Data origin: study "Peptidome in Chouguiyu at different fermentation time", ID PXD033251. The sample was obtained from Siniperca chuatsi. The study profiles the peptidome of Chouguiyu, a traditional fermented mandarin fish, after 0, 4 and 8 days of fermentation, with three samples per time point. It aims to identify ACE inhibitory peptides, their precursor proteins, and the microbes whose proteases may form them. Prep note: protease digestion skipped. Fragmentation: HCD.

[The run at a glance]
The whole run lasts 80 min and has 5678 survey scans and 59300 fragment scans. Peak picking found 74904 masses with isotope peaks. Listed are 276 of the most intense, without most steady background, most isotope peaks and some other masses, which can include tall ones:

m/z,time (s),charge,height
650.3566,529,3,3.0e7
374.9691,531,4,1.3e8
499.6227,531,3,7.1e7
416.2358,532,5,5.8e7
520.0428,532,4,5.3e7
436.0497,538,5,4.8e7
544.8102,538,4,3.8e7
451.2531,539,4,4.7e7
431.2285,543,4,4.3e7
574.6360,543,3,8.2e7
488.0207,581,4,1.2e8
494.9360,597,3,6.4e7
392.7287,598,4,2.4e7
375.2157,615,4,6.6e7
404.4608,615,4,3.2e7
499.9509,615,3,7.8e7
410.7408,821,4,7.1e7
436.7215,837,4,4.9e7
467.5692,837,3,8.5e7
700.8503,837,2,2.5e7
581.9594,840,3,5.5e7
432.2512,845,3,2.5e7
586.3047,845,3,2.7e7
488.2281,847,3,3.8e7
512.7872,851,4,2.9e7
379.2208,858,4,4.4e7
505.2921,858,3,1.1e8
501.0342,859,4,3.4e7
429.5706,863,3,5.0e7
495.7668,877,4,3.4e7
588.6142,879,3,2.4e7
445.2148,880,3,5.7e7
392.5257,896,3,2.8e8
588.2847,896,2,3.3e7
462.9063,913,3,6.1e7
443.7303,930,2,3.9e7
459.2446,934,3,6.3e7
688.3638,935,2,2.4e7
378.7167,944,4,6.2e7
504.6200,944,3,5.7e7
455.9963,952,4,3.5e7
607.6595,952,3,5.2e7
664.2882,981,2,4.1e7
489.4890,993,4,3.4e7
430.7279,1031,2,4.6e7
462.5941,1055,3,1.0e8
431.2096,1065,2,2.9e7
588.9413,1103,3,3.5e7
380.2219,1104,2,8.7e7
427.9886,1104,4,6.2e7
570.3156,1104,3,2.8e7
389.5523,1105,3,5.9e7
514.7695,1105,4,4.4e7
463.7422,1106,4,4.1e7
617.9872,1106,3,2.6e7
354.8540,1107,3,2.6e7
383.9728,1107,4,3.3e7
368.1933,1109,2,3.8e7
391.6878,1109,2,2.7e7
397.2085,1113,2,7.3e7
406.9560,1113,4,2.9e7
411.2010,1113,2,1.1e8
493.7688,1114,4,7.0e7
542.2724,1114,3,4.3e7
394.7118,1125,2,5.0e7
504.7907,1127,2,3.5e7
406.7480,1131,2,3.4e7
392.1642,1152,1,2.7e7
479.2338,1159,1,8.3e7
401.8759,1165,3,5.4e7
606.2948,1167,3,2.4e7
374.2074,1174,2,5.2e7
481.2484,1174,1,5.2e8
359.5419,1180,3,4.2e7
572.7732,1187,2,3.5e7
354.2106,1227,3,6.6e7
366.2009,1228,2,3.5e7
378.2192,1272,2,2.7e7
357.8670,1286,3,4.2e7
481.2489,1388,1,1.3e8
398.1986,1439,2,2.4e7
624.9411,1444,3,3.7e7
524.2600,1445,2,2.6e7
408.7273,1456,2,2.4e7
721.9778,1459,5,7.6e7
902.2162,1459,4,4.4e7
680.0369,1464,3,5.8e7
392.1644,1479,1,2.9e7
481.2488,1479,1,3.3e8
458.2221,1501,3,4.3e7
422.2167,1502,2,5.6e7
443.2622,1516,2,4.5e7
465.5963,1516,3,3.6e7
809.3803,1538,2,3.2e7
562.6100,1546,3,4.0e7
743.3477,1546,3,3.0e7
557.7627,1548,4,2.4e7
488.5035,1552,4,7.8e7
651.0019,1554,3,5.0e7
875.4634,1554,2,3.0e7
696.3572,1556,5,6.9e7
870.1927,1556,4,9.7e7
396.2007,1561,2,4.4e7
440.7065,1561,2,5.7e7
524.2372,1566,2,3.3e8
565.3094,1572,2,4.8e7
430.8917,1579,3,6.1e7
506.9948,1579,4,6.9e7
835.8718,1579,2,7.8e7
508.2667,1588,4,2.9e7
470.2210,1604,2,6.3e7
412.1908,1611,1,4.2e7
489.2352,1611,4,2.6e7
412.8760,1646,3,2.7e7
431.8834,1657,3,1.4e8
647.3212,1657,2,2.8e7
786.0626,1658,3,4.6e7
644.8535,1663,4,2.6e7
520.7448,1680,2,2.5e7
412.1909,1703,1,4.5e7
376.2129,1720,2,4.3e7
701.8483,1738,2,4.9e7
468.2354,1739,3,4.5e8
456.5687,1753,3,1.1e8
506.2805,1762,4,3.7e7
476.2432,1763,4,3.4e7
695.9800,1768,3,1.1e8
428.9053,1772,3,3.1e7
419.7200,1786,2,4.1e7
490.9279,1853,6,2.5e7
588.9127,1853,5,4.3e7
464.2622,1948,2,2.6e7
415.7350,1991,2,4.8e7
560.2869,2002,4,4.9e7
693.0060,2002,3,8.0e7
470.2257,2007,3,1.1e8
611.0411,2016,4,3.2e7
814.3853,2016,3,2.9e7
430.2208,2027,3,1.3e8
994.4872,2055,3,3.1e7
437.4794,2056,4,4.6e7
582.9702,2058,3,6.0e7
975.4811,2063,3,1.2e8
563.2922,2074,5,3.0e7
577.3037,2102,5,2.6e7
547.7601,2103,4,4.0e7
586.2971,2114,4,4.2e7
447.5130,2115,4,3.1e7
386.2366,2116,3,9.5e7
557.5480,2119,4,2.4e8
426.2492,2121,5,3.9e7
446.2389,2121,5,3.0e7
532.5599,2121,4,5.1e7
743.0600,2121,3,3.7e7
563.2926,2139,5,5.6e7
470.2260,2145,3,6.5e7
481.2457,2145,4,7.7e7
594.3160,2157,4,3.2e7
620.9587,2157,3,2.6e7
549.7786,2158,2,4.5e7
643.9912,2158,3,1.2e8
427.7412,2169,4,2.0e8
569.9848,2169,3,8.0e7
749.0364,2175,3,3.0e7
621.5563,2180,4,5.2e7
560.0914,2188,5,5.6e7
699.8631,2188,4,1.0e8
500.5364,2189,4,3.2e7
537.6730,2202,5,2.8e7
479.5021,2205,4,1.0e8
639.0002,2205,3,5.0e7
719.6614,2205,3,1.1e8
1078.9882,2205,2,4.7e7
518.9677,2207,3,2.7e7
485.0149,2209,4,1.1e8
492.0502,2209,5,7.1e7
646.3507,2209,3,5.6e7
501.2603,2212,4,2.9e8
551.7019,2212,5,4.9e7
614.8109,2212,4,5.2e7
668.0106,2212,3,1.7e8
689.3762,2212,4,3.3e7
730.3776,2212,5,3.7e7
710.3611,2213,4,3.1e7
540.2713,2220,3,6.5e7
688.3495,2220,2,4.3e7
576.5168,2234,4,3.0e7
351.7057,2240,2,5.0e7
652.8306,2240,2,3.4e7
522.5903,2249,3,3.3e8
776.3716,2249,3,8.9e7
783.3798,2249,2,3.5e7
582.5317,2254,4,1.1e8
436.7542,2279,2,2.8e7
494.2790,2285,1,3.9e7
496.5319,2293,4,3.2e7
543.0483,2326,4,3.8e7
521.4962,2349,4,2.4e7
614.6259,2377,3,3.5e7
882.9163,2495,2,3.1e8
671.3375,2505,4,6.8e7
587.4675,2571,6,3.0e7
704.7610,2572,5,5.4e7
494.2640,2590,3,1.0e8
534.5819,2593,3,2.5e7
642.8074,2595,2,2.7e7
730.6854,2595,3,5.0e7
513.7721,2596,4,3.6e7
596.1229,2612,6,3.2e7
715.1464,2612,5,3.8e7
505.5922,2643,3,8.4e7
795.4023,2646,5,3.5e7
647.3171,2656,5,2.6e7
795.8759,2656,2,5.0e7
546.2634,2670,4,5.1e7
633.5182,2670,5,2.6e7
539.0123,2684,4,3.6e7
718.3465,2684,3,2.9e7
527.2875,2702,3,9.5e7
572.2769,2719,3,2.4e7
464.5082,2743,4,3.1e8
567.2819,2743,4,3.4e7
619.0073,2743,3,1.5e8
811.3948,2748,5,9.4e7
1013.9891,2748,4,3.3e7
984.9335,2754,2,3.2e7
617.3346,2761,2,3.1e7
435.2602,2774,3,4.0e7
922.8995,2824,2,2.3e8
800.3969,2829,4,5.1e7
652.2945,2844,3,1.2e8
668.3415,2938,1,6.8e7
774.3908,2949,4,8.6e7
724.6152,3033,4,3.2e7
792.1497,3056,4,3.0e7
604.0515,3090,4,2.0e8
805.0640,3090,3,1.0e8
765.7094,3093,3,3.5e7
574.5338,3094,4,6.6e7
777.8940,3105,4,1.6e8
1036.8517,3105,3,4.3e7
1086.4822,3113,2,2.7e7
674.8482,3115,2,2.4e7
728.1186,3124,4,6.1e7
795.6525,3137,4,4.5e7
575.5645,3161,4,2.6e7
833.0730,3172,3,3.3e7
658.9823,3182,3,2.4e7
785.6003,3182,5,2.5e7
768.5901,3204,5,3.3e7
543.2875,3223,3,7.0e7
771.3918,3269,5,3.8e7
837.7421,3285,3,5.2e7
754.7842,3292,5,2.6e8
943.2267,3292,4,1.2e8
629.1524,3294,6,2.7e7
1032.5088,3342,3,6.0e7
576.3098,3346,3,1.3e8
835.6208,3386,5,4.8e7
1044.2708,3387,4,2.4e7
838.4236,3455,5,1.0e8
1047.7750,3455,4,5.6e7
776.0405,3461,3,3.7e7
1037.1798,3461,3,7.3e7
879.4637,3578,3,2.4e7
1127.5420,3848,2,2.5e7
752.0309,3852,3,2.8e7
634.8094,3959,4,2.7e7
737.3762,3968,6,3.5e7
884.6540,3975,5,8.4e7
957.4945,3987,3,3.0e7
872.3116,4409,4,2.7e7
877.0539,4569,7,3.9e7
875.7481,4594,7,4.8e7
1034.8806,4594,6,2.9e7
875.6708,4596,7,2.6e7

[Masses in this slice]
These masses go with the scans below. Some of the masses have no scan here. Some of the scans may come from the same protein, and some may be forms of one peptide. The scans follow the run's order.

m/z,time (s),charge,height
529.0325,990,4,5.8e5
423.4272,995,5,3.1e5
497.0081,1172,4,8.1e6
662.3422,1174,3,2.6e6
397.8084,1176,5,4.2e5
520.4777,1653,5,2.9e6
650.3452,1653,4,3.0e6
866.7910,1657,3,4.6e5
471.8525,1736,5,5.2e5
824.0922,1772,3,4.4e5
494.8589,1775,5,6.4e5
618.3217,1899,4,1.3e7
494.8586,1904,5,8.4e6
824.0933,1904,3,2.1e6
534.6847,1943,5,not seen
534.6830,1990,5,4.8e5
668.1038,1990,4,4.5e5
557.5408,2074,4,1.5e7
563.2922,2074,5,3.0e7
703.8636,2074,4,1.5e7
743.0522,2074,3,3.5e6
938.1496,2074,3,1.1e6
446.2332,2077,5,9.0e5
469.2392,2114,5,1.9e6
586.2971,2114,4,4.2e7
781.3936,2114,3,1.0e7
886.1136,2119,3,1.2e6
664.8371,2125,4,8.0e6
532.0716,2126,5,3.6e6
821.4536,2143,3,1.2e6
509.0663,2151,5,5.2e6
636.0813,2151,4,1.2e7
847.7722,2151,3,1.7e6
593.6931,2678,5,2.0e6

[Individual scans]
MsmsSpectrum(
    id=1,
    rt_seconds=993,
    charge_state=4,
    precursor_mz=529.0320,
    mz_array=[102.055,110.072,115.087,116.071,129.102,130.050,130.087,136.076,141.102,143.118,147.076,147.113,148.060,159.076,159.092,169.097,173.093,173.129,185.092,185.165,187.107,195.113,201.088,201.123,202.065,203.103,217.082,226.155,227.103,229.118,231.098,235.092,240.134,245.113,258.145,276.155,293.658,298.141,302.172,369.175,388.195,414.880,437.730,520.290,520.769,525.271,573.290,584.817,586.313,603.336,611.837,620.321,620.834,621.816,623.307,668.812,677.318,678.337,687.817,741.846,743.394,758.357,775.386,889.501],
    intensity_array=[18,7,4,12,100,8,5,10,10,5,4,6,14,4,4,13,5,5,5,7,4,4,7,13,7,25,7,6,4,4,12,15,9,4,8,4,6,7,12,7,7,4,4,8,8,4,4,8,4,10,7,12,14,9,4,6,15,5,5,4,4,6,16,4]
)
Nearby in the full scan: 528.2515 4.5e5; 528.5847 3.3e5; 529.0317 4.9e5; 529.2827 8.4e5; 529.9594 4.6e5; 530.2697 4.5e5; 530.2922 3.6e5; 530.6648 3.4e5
Putative peptide: KKEVKEEPAEAVGDWRKN
ID confidence: 90%
Could also be: none in contention
Fragment ions: 129.102: b2^2, 102.055: imm. E, 775.386: y6, 302.172: y4^2, 603.336: y4, 621.816: y11^2, 520.290: b9^2, 584.817: b10^2, 388.195: y6^2, 369.175: PAEA internal, 298.141: EPA internal, 758.357: y6-17, 293.658: y4-17^2, 586.313: y4-17, 414.880: y11^3, 573.290: y10^2, 159.092: imm. W, 437.730: y7^2, 741.846: y13-18^2

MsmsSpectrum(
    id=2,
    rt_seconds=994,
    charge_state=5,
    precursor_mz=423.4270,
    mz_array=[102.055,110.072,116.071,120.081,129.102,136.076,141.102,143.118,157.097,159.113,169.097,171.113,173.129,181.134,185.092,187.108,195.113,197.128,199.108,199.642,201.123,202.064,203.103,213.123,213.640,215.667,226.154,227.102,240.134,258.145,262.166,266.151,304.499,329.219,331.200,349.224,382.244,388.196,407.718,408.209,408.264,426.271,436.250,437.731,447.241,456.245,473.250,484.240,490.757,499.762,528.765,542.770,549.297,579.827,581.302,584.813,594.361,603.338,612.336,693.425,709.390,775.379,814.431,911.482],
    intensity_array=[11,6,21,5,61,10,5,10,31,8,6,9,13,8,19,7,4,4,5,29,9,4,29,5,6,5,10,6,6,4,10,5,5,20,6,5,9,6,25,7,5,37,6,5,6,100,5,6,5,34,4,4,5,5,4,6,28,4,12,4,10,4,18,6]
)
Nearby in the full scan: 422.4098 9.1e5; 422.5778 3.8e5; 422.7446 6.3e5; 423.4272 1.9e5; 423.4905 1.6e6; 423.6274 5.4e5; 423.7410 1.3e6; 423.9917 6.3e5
The same neutral mass as scan 1, at another charge and at about the same time. Recurring here: scan 1's b2^2, b10^2, y4, y6, y6^2 and y7^2.
Putative peptide: KKEVKEEPAEAVGDWRKN
ID confidence: 90%
Could also be: none in contention
Fragment ions: 129.102: b2^2, 102.055: imm. E, 388.196: y6^2, 584.813: b10^2, 436.250: b7^2, 437.731: y7^2, 473.250: y8^2, 528.765: y9-18^2, 603.338: y4, 775.379: y6

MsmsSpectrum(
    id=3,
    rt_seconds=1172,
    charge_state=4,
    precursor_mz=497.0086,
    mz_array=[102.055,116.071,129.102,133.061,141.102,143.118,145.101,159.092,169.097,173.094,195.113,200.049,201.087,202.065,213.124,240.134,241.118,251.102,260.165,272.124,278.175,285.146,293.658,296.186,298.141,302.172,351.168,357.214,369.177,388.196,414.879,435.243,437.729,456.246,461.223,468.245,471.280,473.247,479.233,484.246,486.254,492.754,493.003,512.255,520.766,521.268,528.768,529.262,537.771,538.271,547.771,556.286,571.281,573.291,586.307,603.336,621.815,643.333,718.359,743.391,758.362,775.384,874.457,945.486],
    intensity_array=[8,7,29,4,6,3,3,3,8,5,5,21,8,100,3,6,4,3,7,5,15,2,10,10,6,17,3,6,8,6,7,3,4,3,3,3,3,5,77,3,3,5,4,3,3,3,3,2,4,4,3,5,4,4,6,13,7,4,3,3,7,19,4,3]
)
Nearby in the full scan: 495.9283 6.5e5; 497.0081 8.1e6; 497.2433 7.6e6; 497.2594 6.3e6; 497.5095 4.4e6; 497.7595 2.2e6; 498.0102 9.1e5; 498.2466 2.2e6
Relative to scan 2, this peptide measures about 128.09 Da lighter. Shared peaks include that scan's y4, y6, y6^2, y7^2 and y8^2. Shifted by that mass, divided by the ion's charge: scan 2's b10^2 to 520.766 (b9^2 here).
Putative peptide: KEVKEEPAEAVGDWRKN
ID confidence: 98%
Could also be: none in contention
Fragment ions: 775.384: y6, 302.172: y4^2, 603.336: y4, 293.658: y4-17^2, 369.177: PAEA internal, 102.055: imm. E, 414.879: y11^3, 621.815: y11^2, 758.362: y6-17, 586.307: y4-17, 298.141: EPA internal, 388.196: y6^2, 357.214: b3, 240.134: b2-18, 272.124: AEA internal, 473.247: y8^2, 556.286: b10^2, 492.754: precursor-17^4, 874.457: y7, 573.291: y10^2, 133.061: y1, 538.271: y9^2 isotope, 537.771: y9^2, 493.003: precursor-17^4 isotope, 437.729: y7^2, 241.118: b2-17, 512.255: b9-17^2, 521.268: b9^2 isotope, 743.391: b6, 547.771: b10-17^2, 159.092: imm. W, 468.245: PAEAV internal, 471.280: WRK internal, 718.359: y5, 456.246: b8^2, 520.766: b9^2, 528.768: y9-18^2, 486.254: EVKE internal, 945.486: y8, 351.168: y5-17^2, 529.262: y9-17^2

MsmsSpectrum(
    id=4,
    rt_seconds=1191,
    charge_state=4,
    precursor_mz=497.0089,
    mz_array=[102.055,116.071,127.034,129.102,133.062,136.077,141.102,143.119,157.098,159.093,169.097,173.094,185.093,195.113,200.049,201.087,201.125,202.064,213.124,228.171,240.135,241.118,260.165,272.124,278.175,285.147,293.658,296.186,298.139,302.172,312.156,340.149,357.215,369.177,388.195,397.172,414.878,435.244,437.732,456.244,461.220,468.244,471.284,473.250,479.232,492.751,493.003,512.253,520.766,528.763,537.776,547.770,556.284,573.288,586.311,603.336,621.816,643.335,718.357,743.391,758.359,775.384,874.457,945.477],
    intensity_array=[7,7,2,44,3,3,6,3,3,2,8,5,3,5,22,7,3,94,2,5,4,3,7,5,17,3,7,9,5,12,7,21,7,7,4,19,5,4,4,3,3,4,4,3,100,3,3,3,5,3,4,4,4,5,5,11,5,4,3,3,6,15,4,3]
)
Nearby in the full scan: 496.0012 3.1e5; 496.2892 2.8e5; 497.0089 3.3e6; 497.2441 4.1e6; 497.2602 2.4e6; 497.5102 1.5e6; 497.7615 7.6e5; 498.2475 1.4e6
Same precursor as scan 3 and at about the same time. Recurring here: that scan's y7, y7^2, y8, y8^2, y9^2, y10^2, y11^2 and y11^3.
Putative peptide: KEVKEEPAEAVGDWRKN
ID confidence: 99%
Could also be: none in contention
Fragment ions: 775.384: y6, 302.172: y4^2, 603.336: y4, 102.055: imm. E, 293.658: y4-17^2, 357.215: b3, 369.177: PAEA internal, 758.359: y6-17, 621.816: y11^2, 586.311: y4-17, 414.878: y11^3, 272.124: AEA internal, 298.139: EPA internal, 573.288: y10^2, 520.766: b9^2, 437.732: y7^2, 468.244: PAEAV internal, 240.135: b2-18, 388.195: y6^2, 547.770: b10-17^2, 556.284: b10^2, 537.776: y9^2, 874.457: y7, 471.284: WRK internal, 241.118: b2-17, 473.250: y8^2, 945.477: y8, 133.062: y1, 528.763: y9-18^2, 512.253: b9-17^2, 456.244: b8^2, 718.357: y5, 492.751: precursor-17^4, 493.003: precursor-17^4 isotope, 743.391: b6, 159.093: imm. W

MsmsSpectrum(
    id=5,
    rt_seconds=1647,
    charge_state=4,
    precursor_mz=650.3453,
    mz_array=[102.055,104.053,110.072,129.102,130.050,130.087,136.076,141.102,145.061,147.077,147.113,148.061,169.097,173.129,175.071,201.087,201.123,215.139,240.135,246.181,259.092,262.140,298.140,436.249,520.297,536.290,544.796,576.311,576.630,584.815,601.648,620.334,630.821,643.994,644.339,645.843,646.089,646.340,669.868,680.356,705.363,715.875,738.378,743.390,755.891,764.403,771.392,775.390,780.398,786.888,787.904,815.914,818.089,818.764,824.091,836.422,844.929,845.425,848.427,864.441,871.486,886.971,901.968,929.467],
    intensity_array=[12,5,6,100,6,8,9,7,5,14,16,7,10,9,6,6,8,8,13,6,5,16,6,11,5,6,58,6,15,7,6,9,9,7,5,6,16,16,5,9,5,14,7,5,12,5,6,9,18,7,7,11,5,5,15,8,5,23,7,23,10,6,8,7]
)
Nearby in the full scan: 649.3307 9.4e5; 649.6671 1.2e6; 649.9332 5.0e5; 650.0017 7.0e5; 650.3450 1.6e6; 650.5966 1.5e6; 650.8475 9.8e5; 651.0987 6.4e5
Against scan 1, this peptide measures about 485.25 Da heavier. Recurring here: that scan's b2^2, b9^2 and b10^2. Shifted by that mass, divided by the ion's charge: scan 1's y4^2 to 544.796 (y8^2 here), y6^2 to 630.821 (y10^2 here), y7^2 to 680.356 (y11^2 here), y10^2 to 815.914 (y14^2 here), y11^2 to 864.441 (y15^2 here).
Putative peptide: KKEVKEEPAEAVGDWRKNIEDK
ID confidence: 99%
Could also be: none in contention
Fragment ions: 129.102: b2^2, 544.796: y8^2, 864.441: y15^2, 780.398: y13^2, 262.140: y2, 646.340: precursor-17^4 isotope, 147.113: y1, 646.089: precursor-17^4, 576.630: y15^3, 824.091: y21^3, 715.875: y12^2, 102.055: imm. E, 755.891: b14^2, 815.914: y14^2, 436.249: b7^2, 871.486: b7, 169.097: PA internal, 630.821: y10^2, 620.334: b11^2, 680.356: y11^2, 130.087: y1-17, 584.815: b10^2, 738.378: y19^3, 141.102: PA-28 internal, 645.843: precursor-18^4, 298.140: EPA internal, 771.392: y13-18^2, 201.087: AE internal, 705.363: y18^3, 818.089: b21^3, 669.868: b12^2, 520.297: b9^2, 259.092: EE internal

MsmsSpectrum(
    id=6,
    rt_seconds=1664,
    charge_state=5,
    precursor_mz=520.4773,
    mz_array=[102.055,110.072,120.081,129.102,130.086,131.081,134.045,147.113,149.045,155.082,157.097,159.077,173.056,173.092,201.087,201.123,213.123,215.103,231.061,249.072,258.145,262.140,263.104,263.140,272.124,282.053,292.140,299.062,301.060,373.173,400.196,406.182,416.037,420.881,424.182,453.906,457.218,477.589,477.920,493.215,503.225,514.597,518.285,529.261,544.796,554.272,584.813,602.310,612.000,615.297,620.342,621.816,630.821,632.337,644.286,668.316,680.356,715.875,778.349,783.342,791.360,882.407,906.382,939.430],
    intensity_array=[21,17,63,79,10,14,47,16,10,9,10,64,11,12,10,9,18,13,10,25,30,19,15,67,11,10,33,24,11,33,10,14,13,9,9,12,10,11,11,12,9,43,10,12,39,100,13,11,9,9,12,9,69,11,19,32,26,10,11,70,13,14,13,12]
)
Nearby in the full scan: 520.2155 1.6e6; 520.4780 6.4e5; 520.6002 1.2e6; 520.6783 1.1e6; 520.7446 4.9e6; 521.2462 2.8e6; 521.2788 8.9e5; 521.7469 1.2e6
Same neutral mass as scan 5, at another charge and at about the same time. Recurring here: that scan's b2^2, b10^2, y1, y2, y8^2, y10^2, y11^2 and y12^2.
Putative peptide: KKEVKEEPAEAVGDWRKNIEDK
ID confidence: 90%
Could also be: none in contention
Fragment ions: 129.102: b2^2, 630.821: y10^2, 544.796: y8^2, 373.173: y3-18, 680.356: y11^2, 102.055: imm. E, 262.140: y2, 147.113: y1, 584.813: b10^2, 453.906: y11^3, 477.920: y12^3 isotope, 272.124: AEA internal, 602.310: y9^2, 477.589: y12^3, 715.875: y12^2, 130.086: y1-17, 420.881: y10^3, 621.816: y10-18^2

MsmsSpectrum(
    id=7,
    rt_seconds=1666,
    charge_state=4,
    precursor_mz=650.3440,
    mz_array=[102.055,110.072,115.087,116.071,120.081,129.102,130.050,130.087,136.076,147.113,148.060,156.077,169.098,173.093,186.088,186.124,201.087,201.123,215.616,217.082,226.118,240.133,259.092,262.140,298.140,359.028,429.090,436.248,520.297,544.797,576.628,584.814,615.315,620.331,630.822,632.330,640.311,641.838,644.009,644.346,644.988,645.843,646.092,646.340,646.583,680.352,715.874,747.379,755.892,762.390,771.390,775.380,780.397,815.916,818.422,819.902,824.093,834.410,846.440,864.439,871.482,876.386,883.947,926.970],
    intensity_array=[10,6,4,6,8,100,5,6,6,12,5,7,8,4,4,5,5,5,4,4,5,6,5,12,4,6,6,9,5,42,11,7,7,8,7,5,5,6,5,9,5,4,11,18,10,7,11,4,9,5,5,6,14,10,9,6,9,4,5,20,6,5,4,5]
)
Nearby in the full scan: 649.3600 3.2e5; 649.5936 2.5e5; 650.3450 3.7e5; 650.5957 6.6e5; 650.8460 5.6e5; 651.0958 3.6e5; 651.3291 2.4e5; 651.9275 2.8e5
Same neutral mass as scan 6, in a different charge state and at about the same time. The peaks in common include scan 6's b2^2, b10^2, y1, y2, y8^2, y10^2, y11^2 and y12^2.
Putative peptide: KKEVKEEPAEAVGDWRKNIEDK
ID confidence: 99%
Could also be: none in contention
Fragment ions: 129.102: b2^2, 544.797: y8^2, 864.439: y15^2, 646.340: precursor-17^4 isotope, 780.397: y13^2, 262.140: y2, 147.113: y1, 576.628: y15^3, 646.092: precursor-17^4, 715.874: y12^2, 102.055: imm. E, 815.916: y14^2, 824.093: y21^3, 436.248: b7^2, 755.892: b14^2, 620.331: b11^2, 169.098: PA internal, 630.822: y10^2, 584.814: b10^2, 680.352: y11^2, 871.482: b7, 130.087: y1-17, 259.092: EE internal, 520.297: b9^2, 201.087: AE internal, 771.390: y13-18^2, 747.379: b14-17^2, 173.093: AE-28 internal, 645.843: precursor-18^4, 298.140: EPA internal

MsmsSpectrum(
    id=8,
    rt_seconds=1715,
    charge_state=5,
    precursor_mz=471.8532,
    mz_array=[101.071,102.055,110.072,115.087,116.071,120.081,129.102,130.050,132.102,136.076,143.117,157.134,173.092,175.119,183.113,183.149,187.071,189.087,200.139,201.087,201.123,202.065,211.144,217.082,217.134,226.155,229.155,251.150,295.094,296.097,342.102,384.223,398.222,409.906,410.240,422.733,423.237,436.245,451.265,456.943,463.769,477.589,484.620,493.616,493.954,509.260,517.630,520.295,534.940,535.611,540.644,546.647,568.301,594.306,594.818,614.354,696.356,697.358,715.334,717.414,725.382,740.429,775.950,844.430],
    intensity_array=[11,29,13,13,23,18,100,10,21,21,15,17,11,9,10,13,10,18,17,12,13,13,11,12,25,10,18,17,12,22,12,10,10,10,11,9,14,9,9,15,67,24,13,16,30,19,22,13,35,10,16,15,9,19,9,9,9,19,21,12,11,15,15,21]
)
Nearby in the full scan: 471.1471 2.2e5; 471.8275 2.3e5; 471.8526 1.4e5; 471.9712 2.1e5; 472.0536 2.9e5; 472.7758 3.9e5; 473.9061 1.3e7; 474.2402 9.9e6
Compared with scan 1, this peptide measures about 242.13 Da heavier. Recurring here: that scan's b2^2 and b9^2. Shifted by that mass, divided by the ion's charge: scan 1's y4^2 to 423.237 (y6^2 here), y6^2 to 509.260 (y8^2 here).
Putative peptide: KKEVKEEPAEAVGDWRKNIE
ID confidence: 90%
Could also be: none in contention
Fragment ions: 129.102: b2^2, 102.055: imm. E, 594.306: y10^2, 509.260: y8^2, 423.237: y6^2, 520.295: b9^2, 130.050: y1-18, 436.245: b7^2

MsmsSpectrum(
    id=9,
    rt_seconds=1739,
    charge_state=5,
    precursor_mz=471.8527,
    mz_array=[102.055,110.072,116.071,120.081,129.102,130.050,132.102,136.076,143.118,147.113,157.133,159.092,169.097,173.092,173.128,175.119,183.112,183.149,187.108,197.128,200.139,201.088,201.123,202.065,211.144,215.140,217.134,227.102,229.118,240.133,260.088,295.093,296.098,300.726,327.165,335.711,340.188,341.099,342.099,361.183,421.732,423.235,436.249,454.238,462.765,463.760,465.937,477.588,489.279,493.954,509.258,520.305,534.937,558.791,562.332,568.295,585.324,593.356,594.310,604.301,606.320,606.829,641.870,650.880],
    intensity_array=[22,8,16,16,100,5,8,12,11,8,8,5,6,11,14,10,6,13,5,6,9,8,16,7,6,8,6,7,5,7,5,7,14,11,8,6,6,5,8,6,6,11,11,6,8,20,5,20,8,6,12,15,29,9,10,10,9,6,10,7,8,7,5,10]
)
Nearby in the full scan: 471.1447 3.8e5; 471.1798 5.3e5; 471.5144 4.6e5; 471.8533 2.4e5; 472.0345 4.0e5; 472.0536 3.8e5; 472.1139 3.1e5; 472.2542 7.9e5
The same precursor as scan 8 and at about the same time. Recurring here: that scan's b2^2, b7^2, y6^2, y8^2 and y10^2.
Putative peptide: KKEVKEEPAEAVGDWRKNIE
ID confidence: 90%
Could also be: none in contention
Fragment ions: 129.102: b2^2, 102.055: imm. E, 509.258: y8^2, 436.249: b7^2, 423.235: y6^2, 594.310: y10^2, 585.324: WRKN internal, 558.791: y9^2, 130.050: y1-18, 159.092: imm. W

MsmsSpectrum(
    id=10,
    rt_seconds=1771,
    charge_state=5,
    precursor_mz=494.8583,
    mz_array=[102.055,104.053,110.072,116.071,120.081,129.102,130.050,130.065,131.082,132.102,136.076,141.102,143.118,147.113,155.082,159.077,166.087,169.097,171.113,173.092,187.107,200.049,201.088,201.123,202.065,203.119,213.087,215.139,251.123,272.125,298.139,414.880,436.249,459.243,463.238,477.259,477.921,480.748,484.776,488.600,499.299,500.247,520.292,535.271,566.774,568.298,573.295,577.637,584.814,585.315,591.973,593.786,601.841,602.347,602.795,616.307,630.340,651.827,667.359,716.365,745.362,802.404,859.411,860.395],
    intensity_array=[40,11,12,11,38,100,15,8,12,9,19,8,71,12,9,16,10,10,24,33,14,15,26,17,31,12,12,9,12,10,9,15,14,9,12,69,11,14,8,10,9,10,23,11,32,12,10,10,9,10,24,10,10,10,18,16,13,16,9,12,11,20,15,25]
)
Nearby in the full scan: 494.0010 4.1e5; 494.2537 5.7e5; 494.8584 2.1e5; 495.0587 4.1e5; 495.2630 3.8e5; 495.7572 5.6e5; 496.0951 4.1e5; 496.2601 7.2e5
Relative to scan 8, this peptide measures about 115.03 Da heavier. Shared peaks include that scan's b2^2, b7^2 and b9^2. Shifted by that mass, divided by the ion's charge: that scan's y6^2 to 480.748 (y7^2 here), y8^2 to 566.774 (y9^2 here), y10^2 to 651.827 (y11^2 here).
Putative peptide: KKEVKEEPAEAVGDWRKNIED
ID confidence: 90%
Could also be: none in contention
Fragment ions: 129.102: b2^2, 102.055: imm. E, 566.774: y9^2, 520.292: b9^2, 651.827: y11^2, 616.307: y10^2, 480.748: y7^2, 436.249: b7^2, 585.315: b10^2 isotope, 272.125: AEA internal, 298.139: EPA internal, 584.814: b10^2, 484.776: b8^2

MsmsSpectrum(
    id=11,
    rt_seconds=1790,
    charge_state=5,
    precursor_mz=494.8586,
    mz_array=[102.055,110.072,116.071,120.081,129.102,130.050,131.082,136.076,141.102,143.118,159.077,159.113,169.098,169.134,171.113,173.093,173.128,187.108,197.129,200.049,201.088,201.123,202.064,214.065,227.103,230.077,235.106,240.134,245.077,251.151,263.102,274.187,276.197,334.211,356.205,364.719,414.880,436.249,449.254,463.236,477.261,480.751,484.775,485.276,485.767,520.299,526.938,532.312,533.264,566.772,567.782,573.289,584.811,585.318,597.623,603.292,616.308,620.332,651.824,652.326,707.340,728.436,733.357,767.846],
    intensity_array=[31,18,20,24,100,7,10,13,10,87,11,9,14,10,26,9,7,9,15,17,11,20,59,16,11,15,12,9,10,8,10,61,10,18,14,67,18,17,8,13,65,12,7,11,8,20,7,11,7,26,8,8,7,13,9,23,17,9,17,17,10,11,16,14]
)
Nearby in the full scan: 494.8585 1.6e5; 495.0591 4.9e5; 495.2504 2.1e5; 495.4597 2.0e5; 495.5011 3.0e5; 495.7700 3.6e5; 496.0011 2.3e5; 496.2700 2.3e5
The same precursor as scan 10 and at about the same time. Shared peaks include scan 10's b7^2, b8^2, b9^2, b10^2, y7^2, y9^2, y10^2 and y11^2.
Putative peptide: KKEVKEEPAEAVGDWRKNIED
ID confidence: 90%
Could also be: none in contention
Fragment ions: 129.102: b2^2, 102.055: imm. E, 566.772: y9^2, 520.299: b9^2, 616.308: y10^2, 652.326: y11^2 isotope, 651.824: y11^2, 436.249: b7^2, 480.751: y7^2, 485.276: KNIE internal, 707.340: y12-18^2, 245.077: y2-18, 620.332: b11^2, 484.775: b8^2, 584.811: b10^2

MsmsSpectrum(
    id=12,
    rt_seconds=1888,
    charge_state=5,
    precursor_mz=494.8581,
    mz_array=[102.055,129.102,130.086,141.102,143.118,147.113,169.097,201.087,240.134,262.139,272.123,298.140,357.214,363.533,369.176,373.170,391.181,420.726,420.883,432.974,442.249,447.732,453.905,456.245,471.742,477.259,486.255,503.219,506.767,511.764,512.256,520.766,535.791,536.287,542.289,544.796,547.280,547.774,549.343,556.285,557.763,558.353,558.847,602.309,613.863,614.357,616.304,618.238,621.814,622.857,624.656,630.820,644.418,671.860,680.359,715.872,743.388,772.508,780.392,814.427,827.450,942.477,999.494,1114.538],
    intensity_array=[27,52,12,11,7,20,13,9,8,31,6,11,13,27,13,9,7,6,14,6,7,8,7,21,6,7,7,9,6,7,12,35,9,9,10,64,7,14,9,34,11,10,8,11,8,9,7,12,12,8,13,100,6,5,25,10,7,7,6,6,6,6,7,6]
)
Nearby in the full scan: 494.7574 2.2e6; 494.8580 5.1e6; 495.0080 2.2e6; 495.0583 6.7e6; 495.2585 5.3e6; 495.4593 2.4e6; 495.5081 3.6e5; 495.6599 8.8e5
Against scan 7, the neutral mass is about 128.09 Da lighter. Shared peaks include scan 7's y1, y2, y8^2, y10^2, y11^2, y12^2 and y13^2. Moved by the same mass, divided by the ion's charge: that scan's b7 to 743.388 (b6 here), b9^2 to 456.245 (b8^2 here), b10^2 to 520.766 (b9^2 here), b11^2 to 556.285 (b10^2 here).
Putative peptide: KEVKEEPAEAVGDWRKNIEDK
ID confidence: 99%
Could also be: none in contention
Fragment ions: 630.820: y10^2, 544.796: y8^2, 129.102: y1-18, 520.766: b9^2, 556.285: b10^2, 262.139: y2, 102.055: imm. E, 363.533: y8^3, 680.359: y11^2, 456.245: b8^2, 147.113: y1, 547.774: b10-17^2, 420.883: y10^3, 169.097: PA internal, 357.214: b3, 369.176: PAEA internal, 621.814: y10-18^2, 130.086: y1-17, 512.256: b9-17^2, 141.102: PA-28 internal, 298.140: EPA internal, 602.309: y9^2, 715.872: y12^2, 536.287: y8-17^2, 535.791: y8-18^2, 201.087: AE internal, 373.170: y3-18, 447.732: b8-17^2, 240.134: b2-18, 511.764: b9-18^2, 391.181: y3, 453.905: y11^3, 743.388: b6, 547.280: b10-18^2, 486.255: y4-18, 780.392: y13^2, 272.123: AEA internal, 420.726: b7^2

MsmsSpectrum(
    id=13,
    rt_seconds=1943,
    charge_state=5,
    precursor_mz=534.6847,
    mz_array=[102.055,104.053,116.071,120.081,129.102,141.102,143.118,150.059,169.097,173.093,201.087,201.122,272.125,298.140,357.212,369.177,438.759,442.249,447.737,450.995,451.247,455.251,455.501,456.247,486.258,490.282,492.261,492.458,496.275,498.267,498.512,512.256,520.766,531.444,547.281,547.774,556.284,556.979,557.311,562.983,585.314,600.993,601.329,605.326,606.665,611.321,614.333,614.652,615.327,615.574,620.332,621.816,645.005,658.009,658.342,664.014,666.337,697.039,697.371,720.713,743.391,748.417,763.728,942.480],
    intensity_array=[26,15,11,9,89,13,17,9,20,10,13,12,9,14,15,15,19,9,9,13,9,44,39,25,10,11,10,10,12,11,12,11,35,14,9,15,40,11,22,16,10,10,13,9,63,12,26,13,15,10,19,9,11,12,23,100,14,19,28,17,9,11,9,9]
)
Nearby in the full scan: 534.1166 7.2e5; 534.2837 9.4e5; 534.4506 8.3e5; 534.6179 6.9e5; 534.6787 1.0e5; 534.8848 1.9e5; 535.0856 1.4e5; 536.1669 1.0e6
Relative to scan 5, this peptide measures about 71.04 Da heavier. The peaks in common include scan 5's b2^2 and b11^2. Moved by the same mass, divided by the ion's charge: scan 5's y10^2 to 666.337 (y11^2 here).
Putative peptide: KKEVKEEPAEAVGDWRKNIEDKA
ID confidence: 60%
Could also be: none in contention
Fragment ions: 129.102: b2^2, 102.055: imm. E, 620.332: b11^2, 666.337: y11^2, 611.321: b11-18^2, 201.122: y2-17

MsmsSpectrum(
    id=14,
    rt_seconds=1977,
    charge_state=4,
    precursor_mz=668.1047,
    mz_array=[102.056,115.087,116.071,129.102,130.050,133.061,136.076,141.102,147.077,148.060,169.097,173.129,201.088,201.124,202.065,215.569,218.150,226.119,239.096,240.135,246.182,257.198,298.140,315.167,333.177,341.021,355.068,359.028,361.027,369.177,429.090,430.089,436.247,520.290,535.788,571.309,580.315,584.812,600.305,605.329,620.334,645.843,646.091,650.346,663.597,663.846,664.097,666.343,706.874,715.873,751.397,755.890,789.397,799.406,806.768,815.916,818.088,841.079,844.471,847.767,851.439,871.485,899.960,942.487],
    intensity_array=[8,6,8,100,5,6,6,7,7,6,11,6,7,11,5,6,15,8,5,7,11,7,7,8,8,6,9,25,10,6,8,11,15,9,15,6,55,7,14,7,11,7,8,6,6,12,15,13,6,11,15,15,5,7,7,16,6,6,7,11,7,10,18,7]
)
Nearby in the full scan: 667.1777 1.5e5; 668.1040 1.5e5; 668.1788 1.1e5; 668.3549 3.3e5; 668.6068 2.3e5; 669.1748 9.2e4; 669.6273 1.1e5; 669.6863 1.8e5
Relative to scan 5, the neutral mass is about 71.04 Da heavier. The peaks in common include scan 5's b2^2, b7, b7^2, b9^2, b10^2, b11^2, b14^2 and b21^3. Shifted by that mass, divided by the ion's charge: scan 5's y1 to 218.150 (y2 here), y2 to 333.177 (y3 here), y8^2 to 580.315 (y9^2 here), y10^2 to 666.343 (y11^2 here), y11^2 to 715.873 (y12^2 here).
Putative peptide: KKEVKEEPAEAVGDWRKNIEDKA
ID confidence: 99%
Could also be: none in contention
Fragment ions: 129.102: b2^2, 580.315: y9^2, 899.960: y16^2, 815.916: y14^2, 751.397: y13^2, 218.150: y2, 436.247: b7^2, 755.890: b14^2, 664.097: precursor-17^4 isotope, 600.305: y16^3, 666.343: y11^2, 663.846: precursor-17^4, 201.124: y2-17, 620.334: b11^2, 715.873: y12^2, 169.097: PA internal, 847.767: y22^3, 871.485: b7, 520.290: b9^2, 102.056: imm. E, 333.177: y3, 315.167: y3-18, 141.102: PA-28 internal, 298.140: EPA internal, 257.198: b2, 584.812: b10^2, 201.088: AE internal, 851.439: y15^2, 818.088: b21^3, 571.309: y9-18^2, 369.177: PAEA internal, 706.874: y12-18^2, 663.597: precursor-18^4

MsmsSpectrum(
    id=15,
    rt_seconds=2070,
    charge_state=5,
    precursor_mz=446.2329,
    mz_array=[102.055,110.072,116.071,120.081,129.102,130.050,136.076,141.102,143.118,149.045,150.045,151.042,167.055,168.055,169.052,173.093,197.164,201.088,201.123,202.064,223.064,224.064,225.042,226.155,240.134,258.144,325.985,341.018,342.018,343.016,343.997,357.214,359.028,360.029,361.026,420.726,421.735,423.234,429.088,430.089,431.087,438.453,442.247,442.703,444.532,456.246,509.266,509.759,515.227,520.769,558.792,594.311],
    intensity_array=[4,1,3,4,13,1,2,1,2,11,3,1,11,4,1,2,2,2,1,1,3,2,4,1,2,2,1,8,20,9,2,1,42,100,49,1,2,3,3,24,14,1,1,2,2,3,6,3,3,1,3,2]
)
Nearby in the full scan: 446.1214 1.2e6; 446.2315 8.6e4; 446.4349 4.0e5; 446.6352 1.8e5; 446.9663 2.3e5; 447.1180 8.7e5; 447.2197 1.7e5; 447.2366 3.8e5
Against scan 9, this peptide measures about 128.10 Da lighter. Shared peaks include that scan's y6^2, y9^2 and y10^2.
Putative peptide: KEVKEEPAEAVGDWRKNIE
ID confidence: 90%
Could also be: none in contention
Fragment ions: 102.055: imm. E, 423.234: y6^2, 558.792: y9^2, 456.246: b8^2, 594.311: y10^2, 240.134: b2-18, 258.144: b2, 520.769: b9^2, 420.726: b7^2, 130.050: y1-18, 357.214: b3

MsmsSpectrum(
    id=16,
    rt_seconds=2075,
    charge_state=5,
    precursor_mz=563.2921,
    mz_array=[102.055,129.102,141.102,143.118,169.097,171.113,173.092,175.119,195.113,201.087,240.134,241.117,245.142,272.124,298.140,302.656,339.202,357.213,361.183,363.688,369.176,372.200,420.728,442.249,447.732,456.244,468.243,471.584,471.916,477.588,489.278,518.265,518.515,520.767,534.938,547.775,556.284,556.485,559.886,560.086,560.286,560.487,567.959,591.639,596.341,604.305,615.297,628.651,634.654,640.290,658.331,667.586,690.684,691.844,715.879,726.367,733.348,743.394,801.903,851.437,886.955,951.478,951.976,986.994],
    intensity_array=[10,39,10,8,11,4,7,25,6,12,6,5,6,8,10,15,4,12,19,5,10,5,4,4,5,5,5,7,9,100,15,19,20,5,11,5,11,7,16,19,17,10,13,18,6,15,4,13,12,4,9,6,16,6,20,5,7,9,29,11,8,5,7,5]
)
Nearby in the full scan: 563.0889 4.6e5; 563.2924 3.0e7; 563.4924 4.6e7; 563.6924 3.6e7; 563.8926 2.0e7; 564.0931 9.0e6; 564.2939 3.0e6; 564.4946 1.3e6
Against scan 12, the neutral mass is about 342.17 Da heavier. Shared peaks include scan 12's b3, b6, b7^2, b8^2, b9^2 and b10^2. Moved by the same mass, divided by the ion's charge: that scan's y1 to 489.278 (y4 here), y2 to 604.305 (y5 here), y3 to 733.348 (y6 here), y8^2 to 715.879 (y11^2 here), y8^3 to 477.588 (y11^3 here).
Putative peptide: KEVKEEPAEAVGDWRKNIEDKADR
ID confidence: 99%
Could also be: none in contention
Fragment ions: 477.588: y11^3, 801.903: y13^2, 175.119: y1, 715.879: y11^2, 361.183: y3, 560.086: precursor-17^5 isotope, 591.639: y15^3, 560.286: precursor-17^5 2nd isotope, 559.886: precursor-17^5, 690.684: y18^3, 302.656: y5^2, 489.278: y4, 604.305: y5, 567.959: y14^3, 201.087: AE internal, 634.654: y16^3, 357.213: b3, 556.284: b10^2, 169.097: PA internal, 851.437: y14^2, 534.938: y13^3, 369.176: PAEA internal, 560.487: precursor-17^5 3rd isotope, 141.102: PA-28 internal, 102.055: imm. E, 298.140: EPA internal, 743.394: b6, 658.331: y17^3, 886.955: y15^2, 143.118: AV-28 internal, 272.124: AEA internal, 951.976: y16^2 isotope, 173.092: AE-28 internal, 733.348: y6, 240.134: b2-18, 245.142: y4^2, 691.844: b13^2, 596.341: b5-18, 456.244: b8^2, 951.478: y16^2, 468.243: PAEAV internal, 520.767: b9^2, 986.994: y17^2, 372.200: b6^2, 547.775: b10-17^2, 363.688: b6-17^2, 241.117: b2-17, 447.732: b8-17^2, 726.367: b6-17, 339.202: b3-18, 171.113: AV internal, 420.728: b7^2

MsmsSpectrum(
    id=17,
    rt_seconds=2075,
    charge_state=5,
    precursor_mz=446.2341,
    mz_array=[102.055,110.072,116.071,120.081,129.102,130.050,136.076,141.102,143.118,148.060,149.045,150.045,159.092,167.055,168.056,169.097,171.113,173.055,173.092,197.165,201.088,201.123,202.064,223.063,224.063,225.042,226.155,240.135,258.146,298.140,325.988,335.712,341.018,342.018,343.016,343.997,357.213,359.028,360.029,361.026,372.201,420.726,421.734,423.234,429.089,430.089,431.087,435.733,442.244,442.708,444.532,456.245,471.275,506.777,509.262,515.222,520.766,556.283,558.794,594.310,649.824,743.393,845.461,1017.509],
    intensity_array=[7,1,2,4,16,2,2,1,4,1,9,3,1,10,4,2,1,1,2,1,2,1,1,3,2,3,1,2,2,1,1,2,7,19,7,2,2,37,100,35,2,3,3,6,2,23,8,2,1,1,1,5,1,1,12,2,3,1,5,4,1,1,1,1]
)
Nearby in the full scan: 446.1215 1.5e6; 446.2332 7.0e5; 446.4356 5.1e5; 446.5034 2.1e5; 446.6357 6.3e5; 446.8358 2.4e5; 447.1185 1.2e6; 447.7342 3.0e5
The same precursor as scan 15 and at about the same time. The peaks in common include that scan's b2, b3, b7^2, b8^2, b9^2, y6^2, y9^2 and y10^2.
Putative peptide: KEVKEEPAEAVGDWRKNIE
ID confidence: 90%
Could also be: none in contention
Fragment ions: 509.262: y8^2, 102.055: imm. E, 423.234: y6^2, 558.794: y9^2, 456.245: b8^2, 594.310: y10^2, 520.766: b9^2, 420.726: b7^2, 240.135: b2-18, 372.201: b6^2, 357.213: b3, 130.050: y1-18, 258.146: b2, 159.092: imm. W, 148.060: y1, 743.393: b6, 1017.509: y8, 556.283: b10^2, 649.824: y11-18^2, 845.461: y6

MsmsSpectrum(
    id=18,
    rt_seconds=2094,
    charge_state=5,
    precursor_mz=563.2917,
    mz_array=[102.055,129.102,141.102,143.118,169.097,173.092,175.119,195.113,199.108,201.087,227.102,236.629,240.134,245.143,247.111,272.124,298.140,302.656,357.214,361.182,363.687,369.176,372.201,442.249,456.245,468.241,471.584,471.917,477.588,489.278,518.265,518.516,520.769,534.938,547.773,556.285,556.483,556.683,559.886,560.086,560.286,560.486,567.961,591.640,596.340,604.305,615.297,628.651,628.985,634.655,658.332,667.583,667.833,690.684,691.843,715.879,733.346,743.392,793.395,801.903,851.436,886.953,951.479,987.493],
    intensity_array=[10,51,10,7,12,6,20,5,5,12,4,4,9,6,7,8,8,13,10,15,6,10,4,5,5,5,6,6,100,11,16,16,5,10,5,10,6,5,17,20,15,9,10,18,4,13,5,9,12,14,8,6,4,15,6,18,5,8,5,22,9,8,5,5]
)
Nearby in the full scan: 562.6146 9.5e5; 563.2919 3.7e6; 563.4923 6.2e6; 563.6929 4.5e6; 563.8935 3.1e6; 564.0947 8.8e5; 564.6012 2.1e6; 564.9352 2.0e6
Same precursor as scan 16 and at about the same time. Shared peaks include that scan's y14^2, y14^3, y15^2, y15^3, y16^2, y16^3, y17^3 and y18^3.
Putative peptide: KEVKEEPAEAVGDWRKNIEDKADR
ID confidence: 99%
Could also be: none in contention
Fragment ions: 477.588: y11^3, 801.903: y13^2, 175.119: y1, 560.086: precursor-17^5 isotope, 591.640: y15^3, 715.879: y11^2, 559.886: precursor-17^5, 560.286: precursor-17^5 2nd isotope, 690.684: y18^3, 361.182: y3, 634.655: y16^3, 604.305: y5, 302.656: y5^2, 201.087: AE internal, 169.097: PA internal, 489.278: y4, 567.961: y14^3, 357.214: b3, 102.055: imm. E, 556.285: b10^2, 534.938: y13^3, 141.102: PA-28 internal, 369.176: PAEA internal, 560.486: precursor-17^5 3rd isotope, 851.436: y14^2, 240.134: b2-18, 886.953: y15^2, 272.124: AEA internal, 743.392: b6, 298.140: EPA internal, 658.332: y17^3, 173.092: AE-28 internal, 363.687: b6-17^2, 245.143: y4^2, 691.843: b13^2, 733.346: y6, 520.769: b9^2, 199.108: EP-28 internal, 793.395: y13-17^2, 456.245: b8^2, 951.479: y16^2, 547.773: b10-17^2, 227.102: EP internal, 596.340: b5-18, 372.201: b6^2, 236.629: y4-17^2

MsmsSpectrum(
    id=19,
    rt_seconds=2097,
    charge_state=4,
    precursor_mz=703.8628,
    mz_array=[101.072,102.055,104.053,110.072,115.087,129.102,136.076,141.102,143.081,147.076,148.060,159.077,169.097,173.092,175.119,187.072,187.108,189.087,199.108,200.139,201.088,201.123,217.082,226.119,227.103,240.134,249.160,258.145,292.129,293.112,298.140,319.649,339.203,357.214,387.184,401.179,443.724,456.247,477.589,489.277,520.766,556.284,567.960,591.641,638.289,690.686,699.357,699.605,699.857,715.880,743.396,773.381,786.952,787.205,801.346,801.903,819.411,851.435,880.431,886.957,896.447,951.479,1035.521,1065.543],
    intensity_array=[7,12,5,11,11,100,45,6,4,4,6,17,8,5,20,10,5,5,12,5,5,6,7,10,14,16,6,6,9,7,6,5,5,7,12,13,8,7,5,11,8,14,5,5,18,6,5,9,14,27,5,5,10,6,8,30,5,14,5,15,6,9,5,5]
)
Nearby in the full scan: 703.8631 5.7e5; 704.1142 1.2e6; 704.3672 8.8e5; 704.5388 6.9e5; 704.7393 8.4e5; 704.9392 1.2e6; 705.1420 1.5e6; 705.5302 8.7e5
Same neutral mass as scan 18, in a different charge state and at about the same time. The peaks in common include scan 18's y11^3, y13^2, y14^2, y14^3, y15^2, y15^3, y16^2 and y18^3.
Putative peptide: KEVKEEPAEAVGDWRKNIEDKADR
ID confidence: 90%
Could also be: none in contention
Fragment ions: 801.903: y13^2, 715.880: y11^2, 175.119: y1, 240.134: b2-18, 886.957: y15^2, 556.284: b10^2, 851.435: y14^2, 699.857: precursor-17^4 isotope, 102.055: imm. E, 489.277: y4, 951.479: y16^2, 699.605: precursor-17^4, 520.766: b9^2, 456.247: b8^2, 357.214: b3, 258.145: b2, 298.140: EPA internal, 690.686: y18^3, 743.396: b6, 567.960: y14^3, 591.641: y15^3, 699.357: precursor-18^4, 477.589: y11^3, 819.411: y21^3, 1035.521: y18^2, 339.203: b3-18

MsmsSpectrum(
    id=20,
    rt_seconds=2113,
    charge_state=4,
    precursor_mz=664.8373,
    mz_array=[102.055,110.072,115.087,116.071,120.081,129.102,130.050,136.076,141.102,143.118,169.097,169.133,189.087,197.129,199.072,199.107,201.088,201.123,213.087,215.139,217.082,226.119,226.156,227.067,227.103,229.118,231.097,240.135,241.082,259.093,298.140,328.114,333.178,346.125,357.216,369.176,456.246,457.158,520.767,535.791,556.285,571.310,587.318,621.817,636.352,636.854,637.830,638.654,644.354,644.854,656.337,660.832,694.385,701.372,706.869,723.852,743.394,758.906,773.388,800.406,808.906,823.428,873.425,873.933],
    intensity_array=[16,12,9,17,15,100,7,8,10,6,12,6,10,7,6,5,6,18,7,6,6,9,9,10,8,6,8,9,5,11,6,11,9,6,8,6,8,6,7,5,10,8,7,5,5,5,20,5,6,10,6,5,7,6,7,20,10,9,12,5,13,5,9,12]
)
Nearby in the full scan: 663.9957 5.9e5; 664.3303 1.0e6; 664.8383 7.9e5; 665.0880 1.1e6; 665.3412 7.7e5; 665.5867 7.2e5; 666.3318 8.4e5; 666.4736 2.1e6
Relative to scan 19, this peptide measures about 156.10 Da lighter. Shared peaks include scan 19's b3, b6, b8^2, b9^2 and b10^2. Moved by the same mass, divided by the ion's charge: scan 19's y4 to 333.178 (y3 here), y11^2 to 637.830 (y10^2 here), y13^2 to 723.852 (y12^2 here), y14^2 to 773.388 (y13^2 here), y15^2 to 808.906 (y14^2 here).
Putative peptide: KEVKEEPAEAVGDWRKNIEDKAD
ID confidence: 90%
Could also be: none in contention
Fragment ions: 637.830: y10^2, 723.852: y12^2, 102.055: imm. E, 808.906: y14^2, 773.388: y13^2, 873.933: y15^2 isotope, 556.285: b10^2, 743.394: b6, 240.135: b2-18, 873.425: y15^2, 333.178: y3, 456.246: b8^2, 357.216: b3, 520.767: b9^2, 369.176: PAEA internal, 656.337: b17^3, 298.140: EPA internal, 823.428: b7-17, 800.406: y21^3, 638.654: y17^3

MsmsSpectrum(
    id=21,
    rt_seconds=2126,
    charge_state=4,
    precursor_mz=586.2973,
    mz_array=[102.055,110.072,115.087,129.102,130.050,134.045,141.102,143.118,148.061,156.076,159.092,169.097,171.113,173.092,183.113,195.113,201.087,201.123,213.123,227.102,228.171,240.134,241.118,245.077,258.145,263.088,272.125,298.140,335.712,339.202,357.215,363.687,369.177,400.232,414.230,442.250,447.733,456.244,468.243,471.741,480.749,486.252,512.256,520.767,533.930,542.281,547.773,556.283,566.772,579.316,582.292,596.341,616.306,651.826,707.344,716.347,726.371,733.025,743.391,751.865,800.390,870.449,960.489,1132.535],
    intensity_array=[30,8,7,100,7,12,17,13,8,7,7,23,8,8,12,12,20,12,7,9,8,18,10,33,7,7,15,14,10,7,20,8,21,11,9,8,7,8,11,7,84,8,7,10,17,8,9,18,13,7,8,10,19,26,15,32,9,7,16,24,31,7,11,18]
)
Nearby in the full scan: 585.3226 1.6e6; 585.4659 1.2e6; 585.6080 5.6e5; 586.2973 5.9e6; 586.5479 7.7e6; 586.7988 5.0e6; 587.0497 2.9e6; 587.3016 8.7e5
Compared with scan 17, the neutral mass is about 115.03 Da heavier. The peaks in common include scan 17's b2, b3, b6, b8^2, b9^2 and b10^2. Shifted by that mass, divided by the ion's charge: scan 17's y1 to 263.088 (y2 here), y6 to 960.489 (y7 here), y6^2 to 480.749 (y7^2 here), y8 to 1132.535 (y9 here), y8^2 to 566.772 (y9^2 here).
Putative peptide: KEVKEEPAEAVGDWRKNIED
ID confidence: 99%
Could also be: none in contention
Fragment ions: 480.749: y7^2, 245.077: y2-18, 716.347: y12^2, 800.390: y14^2, 102.055: imm. E, 651.826: y11^2, 751.865: y13^2, 169.097: PA internal, 369.177: PAEA internal, 357.215: b3, 201.087: AE internal, 616.306: y10^2, 1132.535: y9, 556.283: b10^2, 240.134: b2-18, 533.930: y14^3, 141.102: PA-28 internal, 743.391: b6, 272.125: AEA internal, 707.344: y12-18^2, 298.140: EPA internal, 566.772: y9^2, 143.118: AV-28 internal, 134.045: y1, 468.243: PAEAV internal, 960.489: y7, 520.767: b9^2, 241.118: b2-17, 596.341: b5-18, 227.102: EP internal, 547.773: b10-17^2, 726.371: b6-17, 486.252: EVKE internal, 228.171: VK internal, 363.687: b6-17^2, 171.113: AV internal, 456.244: b8^2, 173.092: AE-28 internal, 263.088: y2, 512.256: b9-17^2, 159.092: imm. W, 258.145: b2, 471.741: y7-18^2, 339.202: b3-18, 447.733: b8-17^2

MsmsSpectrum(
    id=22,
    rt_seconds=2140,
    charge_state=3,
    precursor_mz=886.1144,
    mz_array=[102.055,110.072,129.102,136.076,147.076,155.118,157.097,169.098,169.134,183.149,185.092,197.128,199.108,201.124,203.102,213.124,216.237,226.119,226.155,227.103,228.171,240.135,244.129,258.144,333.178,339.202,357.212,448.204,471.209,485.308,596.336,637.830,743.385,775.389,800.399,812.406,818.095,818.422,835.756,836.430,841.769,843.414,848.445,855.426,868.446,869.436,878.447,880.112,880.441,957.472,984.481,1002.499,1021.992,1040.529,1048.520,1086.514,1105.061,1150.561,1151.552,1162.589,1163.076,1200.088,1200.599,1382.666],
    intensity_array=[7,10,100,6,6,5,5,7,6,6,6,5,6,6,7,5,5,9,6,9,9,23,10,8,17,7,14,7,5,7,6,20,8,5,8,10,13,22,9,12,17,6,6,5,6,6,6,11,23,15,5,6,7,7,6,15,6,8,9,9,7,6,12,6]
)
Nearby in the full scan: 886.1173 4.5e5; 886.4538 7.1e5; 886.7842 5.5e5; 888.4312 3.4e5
The same neutral mass as scan 20, at another charge and at about the same time. Shared peaks include that scan's b3, b6, y3 and y10^2.
Putative peptide: KEVKEEPAEAVGDWRKNIEDKAD
ID confidence: 90%
Could also be: none in contention
Fragment ions: 240.135: b2-18, 880.441: precursor-17^3, 637.830: y10^2, 333.178: y3, 957.472: y17^2, 1086.514: y19^2, 357.212: b3, 1200.599: y21^2 isotope, 880.112: precursor-18^3, 1162.589: b20^2, 1150.561: y20^2, 800.399: y14-17^2, 258.144: b2, 743.385: b6, 448.204: y4, 1021.992: y18^2, 1040.529: b9, 102.055: imm. E, 339.202: b3-18, 485.308: b4, 1200.088: y21^2, 1382.666: b13, 1105.061: b19^2, 843.414: y22^3, 596.336: b5-18

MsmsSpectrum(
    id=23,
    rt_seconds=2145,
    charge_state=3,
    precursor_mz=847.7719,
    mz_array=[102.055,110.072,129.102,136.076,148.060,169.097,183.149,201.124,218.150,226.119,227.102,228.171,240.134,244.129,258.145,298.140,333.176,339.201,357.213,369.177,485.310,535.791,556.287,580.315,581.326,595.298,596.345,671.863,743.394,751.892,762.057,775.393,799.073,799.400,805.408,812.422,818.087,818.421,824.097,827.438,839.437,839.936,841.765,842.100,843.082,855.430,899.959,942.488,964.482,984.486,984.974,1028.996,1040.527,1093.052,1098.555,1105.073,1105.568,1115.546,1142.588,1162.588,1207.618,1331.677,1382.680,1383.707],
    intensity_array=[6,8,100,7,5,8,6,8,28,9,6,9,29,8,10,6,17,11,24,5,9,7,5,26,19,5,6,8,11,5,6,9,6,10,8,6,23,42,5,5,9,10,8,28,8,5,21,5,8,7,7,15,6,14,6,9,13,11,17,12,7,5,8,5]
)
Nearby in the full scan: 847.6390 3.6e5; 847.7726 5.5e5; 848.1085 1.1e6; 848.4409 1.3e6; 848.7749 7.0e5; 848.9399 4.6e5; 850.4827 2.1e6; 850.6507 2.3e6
Relative to scan 12, the neutral mass is about 71.04 Da heavier. The peaks in common include scan 12's b3, b6 and b10^2. Moved by the same mass, divided by the ion's charge: scan 12's y1 to 218.150 (y2 here), y2 to 333.176 (y3 here), y8^2 to 580.315 (y9^2 here).
Putative peptide: KEVKEEPAEAVGDWRKNIEDKA
ID confidence: 99%
Could also be: none in contention
Fragment ions: 240.134: b2-18, 842.100: precursor-17^3, 218.150: y2, 580.315: y9^2, 357.213: b3, 899.959: y16^2, 333.176: y3, 1142.588: y20^2, 1028.996: y18^2, 1093.052: y19^2, 1105.568: b19^2 isotope, 1162.588: b20^2, 339.201: b3-18, 743.394: b6, 258.145: b2, 485.310: b4, 228.171: VK internal, 1105.073: b19^2, 841.765: precursor-18^3, 169.097: PA internal, 1382.680: b13, 964.482: y17^2, 201.124: y2-17, 244.129: DK internal, 762.057: y20^3, 102.055: imm. E, 1040.527: b9, 227.102: EP internal, 596.345: b5-18, 298.140: EPA internal, 556.287: b10^2, 1331.677: y11, 369.177: PAEA internal

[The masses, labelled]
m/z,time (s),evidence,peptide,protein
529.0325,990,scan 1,KKEVKEEPAEAVGDWRKN,Troponin I (B9VJM2)
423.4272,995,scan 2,KKEVKEEPAEAVGDWRKN,Troponin I (B9VJM2)
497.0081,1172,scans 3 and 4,KEVKEEPAEAVGDWRKN,Troponin I (B9VJM2)
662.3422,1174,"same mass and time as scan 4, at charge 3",KEVKEEPAEAVGDWRKN,Troponin I (B9VJM2)
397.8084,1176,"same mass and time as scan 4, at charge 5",KEVKEEPAEAVGDWRKN,Troponin I (B9VJM2)
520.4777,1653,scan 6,KKEVKEEPAEAVGDWRKNIEDK,Troponin I (B9VJM2)
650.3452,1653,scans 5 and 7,KKEVKEEPAEAVGDWRKNIEDK,Troponin I (B9VJM2)
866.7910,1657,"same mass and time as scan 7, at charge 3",KKEVKEEPAEAVGDWRKNIEDK,Troponin I (B9VJM2)
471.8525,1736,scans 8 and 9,KKEVKEEPAEAVGDWRKNIE,Troponin I (B9VJM2)
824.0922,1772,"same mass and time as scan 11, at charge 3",KKEVKEEPAEAVGDWRKNIED,Troponin I (B9VJM2)
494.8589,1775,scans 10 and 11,KKEVKEEPAEAVGDWRKNIED,Troponin I (B9VJM2)
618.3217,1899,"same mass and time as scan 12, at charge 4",KEVKEEPAEAVGDWRKNIEDK,Troponin I (B9VJM2)
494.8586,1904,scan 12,KEVKEEPAEAVGDWRKNIEDK,Troponin I (B9VJM2)
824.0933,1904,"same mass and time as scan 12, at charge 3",KEVKEEPAEAVGDWRKNIEDK,Troponin I (B9VJM2)
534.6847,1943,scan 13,KKEVKEEPAEAVGDWRKNIEDKA (uncertain),"Troponin I (B9VJM2), if the peptide is right"
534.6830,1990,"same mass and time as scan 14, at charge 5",KKEVKEEPAEAVGDWRKNIEDKA,Troponin I (B9VJM2)
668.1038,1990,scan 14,KKEVKEEPAEAVGDWRKNIEDKA,Troponin I (B9VJM2)
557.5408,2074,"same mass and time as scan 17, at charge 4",KEVKEEPAEAVGDWRKNIE,Troponin I (B9VJM2)
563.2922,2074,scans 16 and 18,KEVKEEPAEAVGDWRKNIEDKADR,Troponin I (B9VJM2)
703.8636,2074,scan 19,KEVKEEPAEAVGDWRKNIEDKADR,Troponin I (B9VJM2)
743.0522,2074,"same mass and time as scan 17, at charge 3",KEVKEEPAEAVGDWRKNIE,Troponin I (B9VJM2)
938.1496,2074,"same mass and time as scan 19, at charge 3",KEVKEEPAEAVGDWRKNIEDKADR,Troponin I (B9VJM2)
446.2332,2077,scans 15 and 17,KEVKEEPAEAVGDWRKNIE,Troponin I (B9VJM2)
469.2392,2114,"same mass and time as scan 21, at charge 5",KEVKEEPAEAVGDWRKNIED,Troponin I (B9VJM2)
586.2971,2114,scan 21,KEVKEEPAEAVGDWRKNIED,Troponin I (B9VJM2)
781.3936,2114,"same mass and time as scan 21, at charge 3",KEVKEEPAEAVGDWRKNIED,Troponin I (B9VJM2)
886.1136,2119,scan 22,KEVKEEPAEAVGDWRKNIEDKAD,Troponin I (B9VJM2)
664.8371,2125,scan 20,KEVKEEPAEAVGDWRKNIEDKAD,Troponin I (B9VJM2)
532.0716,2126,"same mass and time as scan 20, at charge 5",KEVKEEPAEAVGDWRKNIEDKAD,Troponin I (B9VJM2)
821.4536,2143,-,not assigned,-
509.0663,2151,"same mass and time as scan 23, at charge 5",KEVKEEPAEAVGDWRKNIEDKA,Troponin I (B9VJM2)
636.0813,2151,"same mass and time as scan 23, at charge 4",KEVKEEPAEAVGDWRKNIEDKA,Troponin I (B9VJM2)
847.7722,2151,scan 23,KEVKEEPAEAVGDWRKNIEDKA,Troponin I (B9VJM2)
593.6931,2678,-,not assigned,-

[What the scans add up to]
- Scans 1, 2, 3, 4, 5, 6, 7, 8, 9, 10, 11, 12, 14, 15, 16, 17, 18, 19, 20, 21, 22 and 23: 12 peptides of Troponin I (B9VJM2, Siniperca chuatsi). These scans cover residues 140-164 of its 171 residues. Scan 13 may belong here too.